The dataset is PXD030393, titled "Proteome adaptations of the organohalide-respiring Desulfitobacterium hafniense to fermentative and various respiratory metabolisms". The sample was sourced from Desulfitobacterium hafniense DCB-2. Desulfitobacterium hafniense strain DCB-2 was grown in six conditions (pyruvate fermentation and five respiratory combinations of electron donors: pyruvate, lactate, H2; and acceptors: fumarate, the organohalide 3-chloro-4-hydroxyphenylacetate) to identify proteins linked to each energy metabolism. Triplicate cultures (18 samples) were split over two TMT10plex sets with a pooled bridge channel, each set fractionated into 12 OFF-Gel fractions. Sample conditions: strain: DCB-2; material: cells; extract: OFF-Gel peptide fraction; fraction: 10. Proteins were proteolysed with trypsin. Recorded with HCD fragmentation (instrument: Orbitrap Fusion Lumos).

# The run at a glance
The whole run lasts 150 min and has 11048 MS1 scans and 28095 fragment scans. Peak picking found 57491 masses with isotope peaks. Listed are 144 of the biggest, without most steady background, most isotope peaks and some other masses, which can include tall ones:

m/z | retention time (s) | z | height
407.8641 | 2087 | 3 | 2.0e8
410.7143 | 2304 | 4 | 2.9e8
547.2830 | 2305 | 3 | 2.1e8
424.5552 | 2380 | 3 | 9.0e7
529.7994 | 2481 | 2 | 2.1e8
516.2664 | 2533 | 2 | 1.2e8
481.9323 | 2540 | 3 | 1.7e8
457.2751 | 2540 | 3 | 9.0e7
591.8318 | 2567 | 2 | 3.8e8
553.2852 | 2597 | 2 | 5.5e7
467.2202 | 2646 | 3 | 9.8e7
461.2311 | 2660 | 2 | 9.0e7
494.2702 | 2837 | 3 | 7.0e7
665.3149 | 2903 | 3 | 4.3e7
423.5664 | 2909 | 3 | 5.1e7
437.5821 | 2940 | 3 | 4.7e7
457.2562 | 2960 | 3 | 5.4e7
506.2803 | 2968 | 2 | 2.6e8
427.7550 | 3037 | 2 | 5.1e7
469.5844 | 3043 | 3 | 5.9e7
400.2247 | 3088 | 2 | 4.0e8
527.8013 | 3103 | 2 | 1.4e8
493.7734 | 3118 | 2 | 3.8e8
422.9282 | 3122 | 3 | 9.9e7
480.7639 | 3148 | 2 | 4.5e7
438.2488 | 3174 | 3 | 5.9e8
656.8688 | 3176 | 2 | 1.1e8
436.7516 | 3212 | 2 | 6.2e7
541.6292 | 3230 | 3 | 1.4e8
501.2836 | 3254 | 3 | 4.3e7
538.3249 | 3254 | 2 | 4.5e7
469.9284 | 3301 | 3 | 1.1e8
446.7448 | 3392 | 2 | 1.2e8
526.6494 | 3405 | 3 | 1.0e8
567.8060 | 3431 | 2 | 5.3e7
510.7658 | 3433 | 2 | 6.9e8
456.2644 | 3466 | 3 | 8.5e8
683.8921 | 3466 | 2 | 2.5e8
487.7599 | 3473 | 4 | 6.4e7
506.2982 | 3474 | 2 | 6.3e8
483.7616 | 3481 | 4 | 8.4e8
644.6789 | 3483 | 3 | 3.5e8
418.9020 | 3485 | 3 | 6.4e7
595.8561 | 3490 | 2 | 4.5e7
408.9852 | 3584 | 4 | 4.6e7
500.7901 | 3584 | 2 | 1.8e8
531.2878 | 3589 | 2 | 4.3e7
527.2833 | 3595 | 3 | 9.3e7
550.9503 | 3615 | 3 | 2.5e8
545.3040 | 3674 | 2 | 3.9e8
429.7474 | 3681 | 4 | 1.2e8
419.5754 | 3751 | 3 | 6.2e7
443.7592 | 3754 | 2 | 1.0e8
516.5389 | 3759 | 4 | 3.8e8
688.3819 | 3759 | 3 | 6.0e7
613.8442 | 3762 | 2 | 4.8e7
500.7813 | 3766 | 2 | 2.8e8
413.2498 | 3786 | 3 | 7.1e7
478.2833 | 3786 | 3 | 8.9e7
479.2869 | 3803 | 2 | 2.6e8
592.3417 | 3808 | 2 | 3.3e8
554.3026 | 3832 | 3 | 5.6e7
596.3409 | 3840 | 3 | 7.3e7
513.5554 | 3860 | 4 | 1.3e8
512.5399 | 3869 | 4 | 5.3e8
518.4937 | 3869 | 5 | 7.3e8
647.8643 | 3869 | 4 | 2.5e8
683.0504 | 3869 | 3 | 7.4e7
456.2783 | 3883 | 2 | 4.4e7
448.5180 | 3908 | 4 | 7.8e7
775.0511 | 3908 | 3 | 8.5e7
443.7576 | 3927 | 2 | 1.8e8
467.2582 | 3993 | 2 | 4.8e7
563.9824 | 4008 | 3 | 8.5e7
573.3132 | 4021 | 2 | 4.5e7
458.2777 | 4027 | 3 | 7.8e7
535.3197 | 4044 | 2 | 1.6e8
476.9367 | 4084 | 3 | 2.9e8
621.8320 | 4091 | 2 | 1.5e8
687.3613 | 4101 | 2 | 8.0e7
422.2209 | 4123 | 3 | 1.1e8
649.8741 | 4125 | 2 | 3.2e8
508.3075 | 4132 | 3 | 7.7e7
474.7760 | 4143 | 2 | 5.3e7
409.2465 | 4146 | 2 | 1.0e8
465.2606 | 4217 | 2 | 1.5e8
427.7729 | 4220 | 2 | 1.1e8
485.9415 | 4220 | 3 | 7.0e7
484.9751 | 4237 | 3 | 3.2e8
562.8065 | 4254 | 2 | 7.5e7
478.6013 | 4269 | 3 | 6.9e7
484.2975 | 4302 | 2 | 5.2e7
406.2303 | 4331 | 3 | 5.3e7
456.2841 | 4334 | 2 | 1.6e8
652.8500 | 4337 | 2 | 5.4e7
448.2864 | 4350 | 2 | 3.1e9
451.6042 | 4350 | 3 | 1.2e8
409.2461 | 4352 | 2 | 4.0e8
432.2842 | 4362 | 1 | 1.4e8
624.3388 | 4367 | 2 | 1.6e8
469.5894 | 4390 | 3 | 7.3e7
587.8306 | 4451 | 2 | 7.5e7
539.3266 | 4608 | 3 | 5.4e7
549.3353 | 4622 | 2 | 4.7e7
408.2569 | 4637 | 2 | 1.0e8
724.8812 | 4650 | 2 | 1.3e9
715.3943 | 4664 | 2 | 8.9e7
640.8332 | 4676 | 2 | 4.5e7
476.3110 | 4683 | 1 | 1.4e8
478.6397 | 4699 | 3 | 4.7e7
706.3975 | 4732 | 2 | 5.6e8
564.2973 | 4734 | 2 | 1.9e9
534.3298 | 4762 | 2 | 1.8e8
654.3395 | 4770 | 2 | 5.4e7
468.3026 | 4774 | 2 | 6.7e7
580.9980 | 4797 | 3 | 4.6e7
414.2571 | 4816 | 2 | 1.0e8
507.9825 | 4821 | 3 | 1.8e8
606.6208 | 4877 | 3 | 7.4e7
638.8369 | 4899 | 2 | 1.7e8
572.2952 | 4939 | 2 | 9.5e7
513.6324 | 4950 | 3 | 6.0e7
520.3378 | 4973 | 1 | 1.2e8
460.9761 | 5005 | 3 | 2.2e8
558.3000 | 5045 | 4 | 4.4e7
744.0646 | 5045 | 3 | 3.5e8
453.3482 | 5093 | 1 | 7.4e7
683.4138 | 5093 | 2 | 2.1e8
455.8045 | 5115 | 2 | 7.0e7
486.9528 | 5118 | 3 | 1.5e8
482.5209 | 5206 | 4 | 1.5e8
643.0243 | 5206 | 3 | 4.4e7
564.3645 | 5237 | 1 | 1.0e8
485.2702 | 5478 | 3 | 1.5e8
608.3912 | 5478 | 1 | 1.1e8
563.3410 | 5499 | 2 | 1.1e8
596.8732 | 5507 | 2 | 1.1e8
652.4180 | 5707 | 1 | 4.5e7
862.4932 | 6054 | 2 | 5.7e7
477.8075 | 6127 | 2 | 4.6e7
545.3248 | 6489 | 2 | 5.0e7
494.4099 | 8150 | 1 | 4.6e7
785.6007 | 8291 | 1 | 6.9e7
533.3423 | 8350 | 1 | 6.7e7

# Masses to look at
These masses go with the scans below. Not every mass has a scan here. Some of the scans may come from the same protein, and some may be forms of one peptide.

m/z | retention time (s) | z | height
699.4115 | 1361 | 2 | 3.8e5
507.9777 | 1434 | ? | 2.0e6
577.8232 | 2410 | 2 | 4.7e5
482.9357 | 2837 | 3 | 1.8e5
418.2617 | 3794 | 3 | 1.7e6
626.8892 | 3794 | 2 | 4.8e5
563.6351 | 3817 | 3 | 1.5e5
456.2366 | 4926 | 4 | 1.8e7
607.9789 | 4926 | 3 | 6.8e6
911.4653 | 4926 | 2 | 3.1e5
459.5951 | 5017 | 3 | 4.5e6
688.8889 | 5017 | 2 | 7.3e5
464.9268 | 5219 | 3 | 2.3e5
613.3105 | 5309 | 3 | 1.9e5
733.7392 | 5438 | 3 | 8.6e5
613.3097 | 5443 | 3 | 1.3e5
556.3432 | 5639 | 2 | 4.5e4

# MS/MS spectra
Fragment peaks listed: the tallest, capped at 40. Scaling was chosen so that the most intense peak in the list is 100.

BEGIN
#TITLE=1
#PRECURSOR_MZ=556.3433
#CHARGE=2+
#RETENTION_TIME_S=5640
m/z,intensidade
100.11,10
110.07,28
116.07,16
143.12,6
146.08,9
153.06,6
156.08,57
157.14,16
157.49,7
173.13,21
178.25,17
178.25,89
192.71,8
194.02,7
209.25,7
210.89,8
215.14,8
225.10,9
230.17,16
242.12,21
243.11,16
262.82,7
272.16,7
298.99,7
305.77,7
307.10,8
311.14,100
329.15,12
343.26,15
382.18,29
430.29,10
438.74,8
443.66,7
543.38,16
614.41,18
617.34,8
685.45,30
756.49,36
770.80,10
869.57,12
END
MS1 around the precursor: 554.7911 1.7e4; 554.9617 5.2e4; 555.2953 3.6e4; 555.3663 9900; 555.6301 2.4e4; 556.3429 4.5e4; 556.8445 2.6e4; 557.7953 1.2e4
Proposed peptide: [TMT6plex]-LSIAAALSH
Estimated confidence: 99%
From: ABC transporter related (Dhaf_2276, B8FSU6)
Peak assignments: 110.07 [immonium H]; 156.08 [y(1)]; 225.10 [y(2)-18]; 230.17 [intact tag]; 243.11 [y(2)]; 272.16 [internal-SIA]; 343.26 [b(1)]; 430.29 [b(2)]; 543.38 [b(3)]; 614.41 [b(4)]; 685.45 [b(5)]; 756.49 [b(6)]; 869.57 [b(7)]

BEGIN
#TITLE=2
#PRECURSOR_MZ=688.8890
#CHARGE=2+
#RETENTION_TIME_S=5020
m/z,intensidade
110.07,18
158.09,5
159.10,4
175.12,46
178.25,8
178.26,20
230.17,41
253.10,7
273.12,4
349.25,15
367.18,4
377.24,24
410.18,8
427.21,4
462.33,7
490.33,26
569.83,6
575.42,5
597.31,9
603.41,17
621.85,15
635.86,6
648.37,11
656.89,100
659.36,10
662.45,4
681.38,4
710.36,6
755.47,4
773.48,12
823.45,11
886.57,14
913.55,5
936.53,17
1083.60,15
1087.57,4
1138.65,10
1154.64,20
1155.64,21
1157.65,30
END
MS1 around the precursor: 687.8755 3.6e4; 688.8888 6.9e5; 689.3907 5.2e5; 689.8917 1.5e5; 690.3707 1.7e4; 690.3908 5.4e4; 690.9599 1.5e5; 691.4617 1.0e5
Proposed peptide: [TMT6plex]-FLISM[Oxidation]LHDR
Estimated confidence: 98%
From: Transcriptional regulator, LysR family (Dhaf_0263, B8G0R2)
Peak assignments: 110.07 [immonium H]; 158.09 [y(1)-17]; 175.12 [y(1)]; 230.17 [intact tag]; 273.12 [y(2)-17]; 349.25 [a(1)]; 377.24 [b(1)]; 410.18 [y(3)-17]; 427.21 [y(3)]; 462.33 [a(2)]; 490.33 [b(2)]; 575.42 [a(3)]; 603.41 [b(3)]; 656.89 [prec-64^2+]; 710.36 [y(6)-64]; 773.48 [b(5)-64]; 823.45 [y(7)-64]; 886.57 [b(6)-64]; 936.53 [y(8)-64]; 1138.65 [b(8)-64]

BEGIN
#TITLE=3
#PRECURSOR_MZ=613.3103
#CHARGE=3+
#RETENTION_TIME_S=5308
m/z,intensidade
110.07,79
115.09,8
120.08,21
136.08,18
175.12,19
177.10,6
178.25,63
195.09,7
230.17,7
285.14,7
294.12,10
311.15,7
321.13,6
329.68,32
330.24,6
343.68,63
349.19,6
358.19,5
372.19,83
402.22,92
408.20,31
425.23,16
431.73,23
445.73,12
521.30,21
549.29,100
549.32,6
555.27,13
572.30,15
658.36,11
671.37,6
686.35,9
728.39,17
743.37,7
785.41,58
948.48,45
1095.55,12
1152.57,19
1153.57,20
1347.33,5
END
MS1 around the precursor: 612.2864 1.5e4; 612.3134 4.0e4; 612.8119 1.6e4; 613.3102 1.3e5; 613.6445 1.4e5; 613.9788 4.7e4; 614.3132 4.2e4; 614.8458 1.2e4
Proposed peptide: [TMT6plex]-GDFHGFYGGVFPH[Oxidation]R
Estimated confidence: 60%
Other contenders: [TMT6plex]-GDFHGFYGGVFP[Oxidation]HR [10%]
The site of the modification is ambiguous.
From: Transcriptional regulator, MarR family (Dhaf_0324, B8G0X2), if the peptide is right
Peak assignments, taking the likeliest candidate: 110.07 [immonium H]; 120.08 [immonium F]; 136.08 [immonium Y]; 175.12 [y(1)]; 195.09 [internal-HG]; 230.17 [intact tag]; 285.14 [internal-FH]; 311.15 [y(2)-17]; 343.68 [b(4)^2+]; 372.19 [b(5)^2+]; 402.22 [b(2)]; 408.20 [y(3)-17]; 425.23 [y(3)]; 445.73 [b(6)^2+]; 521.30 [a(3)]; 549.29 [b(3)]; 555.27 [y(4)-17]; 572.30 [y(4)]; 658.36 [a(4)]; 671.37 [y(5)]; 686.35 [b(4)]; 728.39 [y(6)]; 743.37 [b(5)]; 785.41 [y(7)]; 948.48 [y(8)]; 1095.55 [y(9)]; 1152.57 [y(10)]; 1153.57 [y(10) isotope]

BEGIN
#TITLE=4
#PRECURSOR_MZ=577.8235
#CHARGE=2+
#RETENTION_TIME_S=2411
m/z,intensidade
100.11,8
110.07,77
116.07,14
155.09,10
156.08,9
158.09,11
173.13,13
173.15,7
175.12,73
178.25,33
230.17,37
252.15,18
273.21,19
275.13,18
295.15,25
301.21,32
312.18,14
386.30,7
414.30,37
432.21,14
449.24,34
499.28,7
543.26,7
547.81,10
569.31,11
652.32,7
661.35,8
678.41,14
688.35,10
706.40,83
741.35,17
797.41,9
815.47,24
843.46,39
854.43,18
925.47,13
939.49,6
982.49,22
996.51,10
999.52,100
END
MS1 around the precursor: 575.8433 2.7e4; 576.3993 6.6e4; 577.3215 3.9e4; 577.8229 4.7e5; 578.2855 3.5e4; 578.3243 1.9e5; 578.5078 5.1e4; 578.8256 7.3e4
Proposed peptide: [TMT6plex]-ALYEHHR
Estimated confidence: 75%
From: Nucleotidyl transferase (Dhaf_0885, B8FX62), if the peptide is right
Peak assignments: 110.07 [immonium H]; 158.09 [y(1)-17]; 175.12 [y(1)]; 230.17 [intact tag]; 273.21 [a(1)]; 275.13 [internal-HH]; 295.15 [y(2)-17]; 301.21 [b(1)]; 312.18 [y(2)]; 386.30 [a(2)]; 414.30 [b(2)]; 432.21 [y(3)-17]; 449.24 [y(3)]; 543.26 [internal-LYEH]; 569.31 [prec-17^2+]; 678.41 [a(4)]; 706.40 [b(4)]; 741.35 [y(5)]; 815.47 [a(5)]; 843.46 [b(5)]; 854.43 [y(6)]

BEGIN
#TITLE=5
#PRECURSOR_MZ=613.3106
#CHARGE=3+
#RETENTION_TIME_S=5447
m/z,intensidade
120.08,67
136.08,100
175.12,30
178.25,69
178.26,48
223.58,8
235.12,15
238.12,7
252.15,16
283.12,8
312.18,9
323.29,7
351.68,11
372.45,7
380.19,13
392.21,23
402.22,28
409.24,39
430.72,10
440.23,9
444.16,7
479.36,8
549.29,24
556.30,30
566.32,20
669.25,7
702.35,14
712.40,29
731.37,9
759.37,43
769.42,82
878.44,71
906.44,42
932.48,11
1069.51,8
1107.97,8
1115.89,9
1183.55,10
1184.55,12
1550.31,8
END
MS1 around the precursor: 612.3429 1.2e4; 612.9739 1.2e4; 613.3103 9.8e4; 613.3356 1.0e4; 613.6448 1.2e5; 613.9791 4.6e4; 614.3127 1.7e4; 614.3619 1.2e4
Proposed peptide: [TMT6plex]-GDFH[Oxidation]GFYGGVFPHR
Estimated confidence: 90%
From: Transcriptional regulator, MarR family (Dhaf_0324, B8G0X2)
Peak assignments: 120.08 [immonium F]; 136.08 [immonium Y]; 175.12 [y(1)]; 235.12 [internal-PH]; 312.18 [y(2)]; 351.68 [b(4)^2+]; 380.19 [b(5)^2+]; 392.21 [y(3)-17]; 402.22 [b(2)]; 409.24 [y(3)]; 549.29 [b(3)]; 556.30 [y(4)]; 702.35 [b(4)]; 712.40 [y(6)]; 731.37 [a(5)]; 759.37 [b(5)]; 769.42 [y(7)]; 878.44 [a(6)]; 906.44 [b(6)]; 932.48 [y(8)]; 1069.51 [b(7)]; 1183.55 [b(9)]; 1184.55 [b(9) isotope]

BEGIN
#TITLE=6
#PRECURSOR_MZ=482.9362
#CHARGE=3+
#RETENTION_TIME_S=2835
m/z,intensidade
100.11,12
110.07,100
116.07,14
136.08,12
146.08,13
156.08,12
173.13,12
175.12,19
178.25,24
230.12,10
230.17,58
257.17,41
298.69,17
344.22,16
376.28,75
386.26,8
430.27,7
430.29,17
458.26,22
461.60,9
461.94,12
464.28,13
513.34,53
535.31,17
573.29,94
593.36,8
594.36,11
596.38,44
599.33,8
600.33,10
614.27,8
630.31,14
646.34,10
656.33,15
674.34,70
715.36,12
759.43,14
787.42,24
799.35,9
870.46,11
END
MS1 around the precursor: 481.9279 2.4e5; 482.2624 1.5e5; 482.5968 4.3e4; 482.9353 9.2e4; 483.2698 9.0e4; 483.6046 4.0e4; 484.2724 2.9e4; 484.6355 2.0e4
Proposed peptide: [TMT6plex]-NNDTIM[Oxidation]HK[TMT6plex]
Estimated confidence: 99%
From: Glycosyl transferase family 2 (Dhaf_4474, B8FWH8)
Peak assignments: 110.07 [immonium H]; 230.17 [intact tag]; 257.17 [y(2)^2+]; 344.22 [b(1)]; 376.28 [y(1)]; 430.27 [a(2)]; 458.26 [b(2)]; 461.60 [prec-64^3+]; 461.94 [prec-64^3+ isotope]; 513.34 [y(2)]; 573.29 [b(3)]; 596.38 [y(3)-64]; 646.34 [a(4)]; 656.33 [b(4)-18]; 674.34 [b(4)]; 759.43 [a(5)]; 787.42 [b(5)]; 870.46 [b(6)-64]

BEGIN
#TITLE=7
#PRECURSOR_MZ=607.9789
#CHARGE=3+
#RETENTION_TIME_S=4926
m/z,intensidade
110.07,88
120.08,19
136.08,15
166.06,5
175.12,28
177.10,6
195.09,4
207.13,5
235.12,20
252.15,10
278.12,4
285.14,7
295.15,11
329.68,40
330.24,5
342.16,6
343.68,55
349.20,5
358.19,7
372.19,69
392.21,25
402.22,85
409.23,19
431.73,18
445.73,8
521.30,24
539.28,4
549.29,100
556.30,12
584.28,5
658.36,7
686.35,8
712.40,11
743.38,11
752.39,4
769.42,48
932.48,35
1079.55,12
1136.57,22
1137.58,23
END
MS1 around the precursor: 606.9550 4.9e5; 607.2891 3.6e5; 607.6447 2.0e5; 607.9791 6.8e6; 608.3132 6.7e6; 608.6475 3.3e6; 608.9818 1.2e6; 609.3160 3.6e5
Against scan 5, the neutral mass is about 16.00 Da lighter. The peaks in common include that scan's b(2), b(3), y(1), y(3), y(4), y(6), y(7) and y(8). Moved by the same mass, divided by the ion's charge: scan 5's b(4) to 686.35, b(4)^2+ to 343.68, b(5) to 743.38, b(5)^2+ to 372.19.
Proposed peptide: [TMT6plex]-GDFHGFYGGVFPHR
Estimated confidence: 99%
From: Transcriptional regulator, MarR family (Dhaf_0324, B8G0X2)
Peak assignments: 110.07 [immonium H]; 120.08 [immonium F]; 136.08 [immonium Y]; 175.12 [y(1)]; 195.09 [internal-HG]; 207.13 [internal-PH-28]; 235.12 [internal-PH]; 278.12 [internal-YGG]; 285.14 [internal-FH]; 295.15 [y(2)-17]; 342.16 [internal-FHG]; 343.68 [b(4)^2+]; 372.19 [b(5)^2+]; 392.21 [y(3)-17]; 402.22 [b(2)]; 409.23 [y(3)]; 445.73 [b(6)^2+]; 521.30 [a(3)]; 539.28 [y(4)-17]; 549.29 [b(3)]; 556.30 [y(4)]; 584.28 [b(9)^2+]; 658.36 [a(4)]; 686.35 [b(4)]; 712.40 [y(6)]; 743.38 [b(5)]; 752.39 [y(7)-17]; 769.42 [y(7)]; 932.48 [y(8)]; 1079.55 [y(9)]; 1136.57 [y(10)]; 1137.58 [y(10) isotope]

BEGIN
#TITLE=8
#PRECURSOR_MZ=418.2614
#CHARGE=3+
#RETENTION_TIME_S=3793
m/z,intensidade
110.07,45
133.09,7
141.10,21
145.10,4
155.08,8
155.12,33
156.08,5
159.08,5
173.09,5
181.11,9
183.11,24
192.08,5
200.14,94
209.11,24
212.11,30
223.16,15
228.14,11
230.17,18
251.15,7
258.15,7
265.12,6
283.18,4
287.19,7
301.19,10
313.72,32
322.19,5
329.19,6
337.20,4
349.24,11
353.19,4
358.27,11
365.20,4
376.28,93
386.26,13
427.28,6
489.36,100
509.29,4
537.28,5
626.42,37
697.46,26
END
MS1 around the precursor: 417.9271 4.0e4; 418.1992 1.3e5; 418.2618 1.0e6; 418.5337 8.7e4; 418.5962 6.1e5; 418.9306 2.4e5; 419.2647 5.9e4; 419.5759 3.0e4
Proposed peptide: NIATGVAHIK[TMT6plex]
Estimated confidence: 99%
From: Small ribosomal subunit protein uS11 (rpsK, B8G1Z2)
Peak assignments: 110.07 [immonium H]; 145.10 [internal-AT-28]; 155.08 [internal-AT-18]; 159.08 [internal-TG]; 173.09 [internal-AT]; 181.11 [internal-AH-28]; 200.14 [a(2)]; 209.11 [internal-AH]; 223.16 [internal-HI-28]; 228.14 [b(2)]; 230.17 [intact tag]; 251.15 [internal-HI]; 258.15 [internal-TGV]; 313.72 [y(3)^2+]; 322.19 [internal-AHI]; 329.19 [internal-ATGV]; 349.24 [y(4)^2+]; 358.27 [y(1)-18]; 365.20 [internal-GVAH]; 376.28 [y(1)]; 427.28 [y(6)^2+]; 489.36 [y(2)]; 626.42 [y(3)]; 697.46 [y(4)]

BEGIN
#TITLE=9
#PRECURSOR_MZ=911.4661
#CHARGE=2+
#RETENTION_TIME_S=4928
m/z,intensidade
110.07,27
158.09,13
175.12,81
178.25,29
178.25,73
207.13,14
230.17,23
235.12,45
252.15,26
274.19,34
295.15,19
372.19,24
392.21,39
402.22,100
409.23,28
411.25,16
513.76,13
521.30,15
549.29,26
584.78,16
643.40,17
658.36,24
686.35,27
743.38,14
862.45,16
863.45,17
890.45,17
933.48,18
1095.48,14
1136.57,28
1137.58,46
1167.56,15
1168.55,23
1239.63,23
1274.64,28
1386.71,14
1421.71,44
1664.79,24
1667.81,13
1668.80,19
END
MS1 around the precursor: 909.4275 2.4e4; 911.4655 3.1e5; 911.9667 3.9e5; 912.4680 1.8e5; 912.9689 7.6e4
The same neutral mass as scan 7, in a different charge state and at about the same time. The peaks in common include that scan's b(2), b(3), b(4), b(5), y(1), y(3) and y(10).
Proposed peptide: [TMT6plex]-GDFHGFYGGVFPHR
Estimated confidence: 99%
From: Transcriptional regulator, MarR family (Dhaf_0324, B8G0X2)
Peak assignments: 110.07 [immonium H]; 158.09 [y(1)-17]; 175.12 [y(1)]; 207.13 [internal-PH-28]; 230.17 [intact tag]; 235.12 [internal-PH]; 295.15 [y(2)-17]; 392.21 [y(3)-17]; 402.22 [b(2)]; 409.23 [y(3)]; 521.30 [a(3)]; 549.29 [b(3)]; 658.36 [a(4)]; 686.35 [b(4)]; 743.38 [b(5)]; 862.45 [a(6)]; 863.45 [a(6) isotope]; 890.45 [b(6)]; 1136.57 [y(10)]; 1167.56 [b(9)]

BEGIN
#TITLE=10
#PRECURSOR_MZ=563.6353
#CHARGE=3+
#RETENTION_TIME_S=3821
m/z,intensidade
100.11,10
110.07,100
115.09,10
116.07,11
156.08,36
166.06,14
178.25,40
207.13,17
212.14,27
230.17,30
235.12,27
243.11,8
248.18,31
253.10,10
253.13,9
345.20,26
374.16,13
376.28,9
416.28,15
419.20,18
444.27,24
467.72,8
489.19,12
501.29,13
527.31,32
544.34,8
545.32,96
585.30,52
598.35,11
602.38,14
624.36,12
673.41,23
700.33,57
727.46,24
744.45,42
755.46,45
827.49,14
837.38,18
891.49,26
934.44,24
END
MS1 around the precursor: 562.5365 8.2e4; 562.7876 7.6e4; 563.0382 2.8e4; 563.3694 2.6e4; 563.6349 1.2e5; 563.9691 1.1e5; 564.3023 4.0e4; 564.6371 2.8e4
Proposed peptide: [TMT6plex]-DVTPIPHNGC[Carbamidomethyl]RPP
Estimated confidence: 99%
From: Small ribosomal subunit protein uS11 (rpsK, B8G1Z2)
Peak assignments: 110.07 [immonium H]; 116.07 [y(1)]; 207.13 [internal-PH-28]; 230.17 [intact tag]; 235.12 [internal-PH]; 345.20 [b(1)]; 374.16 [internal-GC[Carbamidomethyl]R]; 416.28 [a(2)]; 419.20 [y(7)^2+]; 444.27 [b(2)]; 467.72 [y(8)^2+]; 527.31 [b(3)-18]; 545.32 [b(3)]; 624.36 [b(4)-18]; 700.33 [y(6)]; 727.46 [a(5)]; 755.46 [b(5)]; 837.38 [y(7)]; 934.44 [y(8)]

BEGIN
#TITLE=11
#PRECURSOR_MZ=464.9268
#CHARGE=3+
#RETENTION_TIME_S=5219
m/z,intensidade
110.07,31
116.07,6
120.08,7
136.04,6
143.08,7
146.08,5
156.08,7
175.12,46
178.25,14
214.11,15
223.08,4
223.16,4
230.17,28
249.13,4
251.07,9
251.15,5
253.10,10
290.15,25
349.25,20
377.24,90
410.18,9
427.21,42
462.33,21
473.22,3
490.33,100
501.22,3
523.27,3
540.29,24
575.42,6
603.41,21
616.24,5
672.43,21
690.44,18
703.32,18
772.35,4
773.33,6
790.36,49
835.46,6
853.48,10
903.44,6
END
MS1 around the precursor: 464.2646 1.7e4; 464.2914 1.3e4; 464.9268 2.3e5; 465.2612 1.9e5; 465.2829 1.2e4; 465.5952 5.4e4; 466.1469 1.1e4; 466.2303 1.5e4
Relative to scan 2, the neutral mass is about 16.00 Da heavier. Shared peaks include that scan's b(1), b(2), b(3), y(1) and y(3).
Proposed peptide: [TMT6plex]-FLISM[Dioxidation]LHDR
Estimated confidence: 90%
From: Transcriptional regulator, LysR family (Dhaf_0263, B8G0R2)
Peak assignments: 110.07 [immonium H]; 120.08 [immonium F]; 175.12 [y(1)]; 214.11 [y(3)^2+]; 223.08 [internal-SM[Dioxidation]-28]; 223.16 [internal-LH-28]; 230.17 [intact tag]; 251.07 [internal-SM[Dioxidation]]; 251.15 [internal-LH]; 253.10 [internal-HD]; 290.15 [y(2)]; 349.25 [a(1)]; 377.24 [b(1)]; 410.18 [y(3)-17]; 427.21 [y(3)]; 462.33 [a(2)]; 490.33 [b(2)]; 501.22 [internal-SM[Dioxidation]LH]; 523.27 [y(4)-17]; 540.29 [y(4)]; 575.42 [a(3)]; 603.41 [b(3)]; 672.43 [b(4)-18]; 690.44 [b(4)]; 703.32 [y(5)]; 772.35 [y(6)-18]; 773.33 [y(6)-17]; 790.36 [y(6)]; 835.46 [b(5)-18]; 853.48 [b(5)]; 903.44 [y(7)]

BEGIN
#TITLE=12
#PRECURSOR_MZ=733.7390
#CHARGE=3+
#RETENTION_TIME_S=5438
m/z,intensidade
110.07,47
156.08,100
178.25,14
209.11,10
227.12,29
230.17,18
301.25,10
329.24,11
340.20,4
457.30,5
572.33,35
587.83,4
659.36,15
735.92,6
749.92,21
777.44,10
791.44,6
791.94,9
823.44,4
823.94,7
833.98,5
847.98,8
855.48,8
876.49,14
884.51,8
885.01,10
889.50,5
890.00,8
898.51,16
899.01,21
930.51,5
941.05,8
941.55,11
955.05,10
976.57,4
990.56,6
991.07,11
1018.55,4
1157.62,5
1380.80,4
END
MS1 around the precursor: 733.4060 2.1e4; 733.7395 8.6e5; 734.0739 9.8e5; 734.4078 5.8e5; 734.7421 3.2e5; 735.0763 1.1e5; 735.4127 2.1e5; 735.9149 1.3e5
Proposed peptide: [TMT6plex]-VQDSPVYRPLNM[Oxidation]LTLAH
Estimated confidence: 98%
From: Transcriptional regulator, LysR family (Dhaf_0263, B8G0R2)
Peak assignments: 110.07 [immonium H]; 156.08 [y(1)]; 209.11 [y(2)-18]; 227.12 [y(2)]; 230.17 [intact tag]; 301.25 [a(1)]; 329.24 [b(1)]; 340.20 [y(3)]; 457.30 [b(2)]; 572.33 [b(3)]; 587.83 [b(8)^2+]; 659.36 [b(4)]; 749.92 [b(11)^2+]; 823.44 [b(12)^2+]; 823.94 [b(12)^2+ isotope]; 855.48 [b(6)]; 930.51 [b(14)^2+]; 990.56 [a(7)]; 1018.55 [b(7)]; 1157.62 [b(8)-17]

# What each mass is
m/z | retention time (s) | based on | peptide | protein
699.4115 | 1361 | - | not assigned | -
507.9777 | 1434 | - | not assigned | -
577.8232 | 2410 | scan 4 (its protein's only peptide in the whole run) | [TMT6plex]-ALYEHHR (uncertain) | Nucleotidyl transferase (B8FX62), if the peptide is right (rests on one peptide)
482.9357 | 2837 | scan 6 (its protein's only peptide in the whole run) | [TMT6plex]-NNDTIM[Oxidation]HK[TMT6plex] | Glycosyl transferase family 2 (B8FWH8) (rests on one peptide)
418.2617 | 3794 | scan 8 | NIATGVAHIK[TMT6plex] | rpsK
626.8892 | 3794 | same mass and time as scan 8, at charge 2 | NIATGVAHIK[TMT6plex] | rpsK
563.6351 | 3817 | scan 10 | [TMT6plex]-DVTPIPHNGC[Carbamidomethyl]RPP | rpsK
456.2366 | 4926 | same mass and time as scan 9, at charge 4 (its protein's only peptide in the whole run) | [TMT6plex]-GDFHGFYGGVFPHR | Transcriptional regulator, MarR family (B8G0X2) (rests on one peptide)
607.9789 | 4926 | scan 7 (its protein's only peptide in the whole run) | [TMT6plex]-GDFHGFYGGVFPHR | Transcriptional regulator, MarR family (B8G0X2) (rests on one peptide)
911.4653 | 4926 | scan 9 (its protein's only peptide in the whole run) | [TMT6plex]-GDFHGFYGGVFPHR | Transcriptional regulator, MarR family (B8G0X2) (rests on one peptide)
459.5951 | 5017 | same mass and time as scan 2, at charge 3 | [TMT6plex]-FLISM[Oxidation]LHDR | Transcriptional regulator, LysR family (B8G0R2)
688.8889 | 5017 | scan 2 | [TMT6plex]-FLISM[Oxidation]LHDR | Transcriptional regulator, LysR family (B8G0R2)
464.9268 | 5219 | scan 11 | [TMT6plex]-FLISM[Dioxidation]LHDR | Transcriptional regulator, LysR family (B8G0R2)
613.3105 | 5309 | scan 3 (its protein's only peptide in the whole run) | [TMT6plex]-GDFHGFYGGVFPH[Oxidation]R (uncertain) | Transcriptional regulator, MarR family (B8G0X2), if the peptide is right (rests on one peptide)
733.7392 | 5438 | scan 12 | [TMT6plex]-VQDSPVYRPLNM[Oxidation]LTLAH | Transcriptional regulator, LysR family (B8G0R2)
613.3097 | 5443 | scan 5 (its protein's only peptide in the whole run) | [TMT6plex]-GDFH[Oxidation]GFYGGVFPHR | Transcriptional regulator, MarR family (B8G0X2) (rests on one peptide)
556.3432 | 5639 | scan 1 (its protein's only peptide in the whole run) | [TMT6plex]-LSIAAALSH | ABC transporter related (B8FSU6) (rests on one peptide)

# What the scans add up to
- Scans 2, 11 and 12: 2 peptides of Transcriptional regulator, LysR family (Dhaf_0263, B8G0R2). These scans cover residues 263-279 and 288-296 of its 322 residues.
- Scans 8 and 10: 2 peptides of Small ribosomal subunit protein uS11 (rpsK, B8G1Z2). These scans cover residues 15-24 and 112-124 of its 129 residues.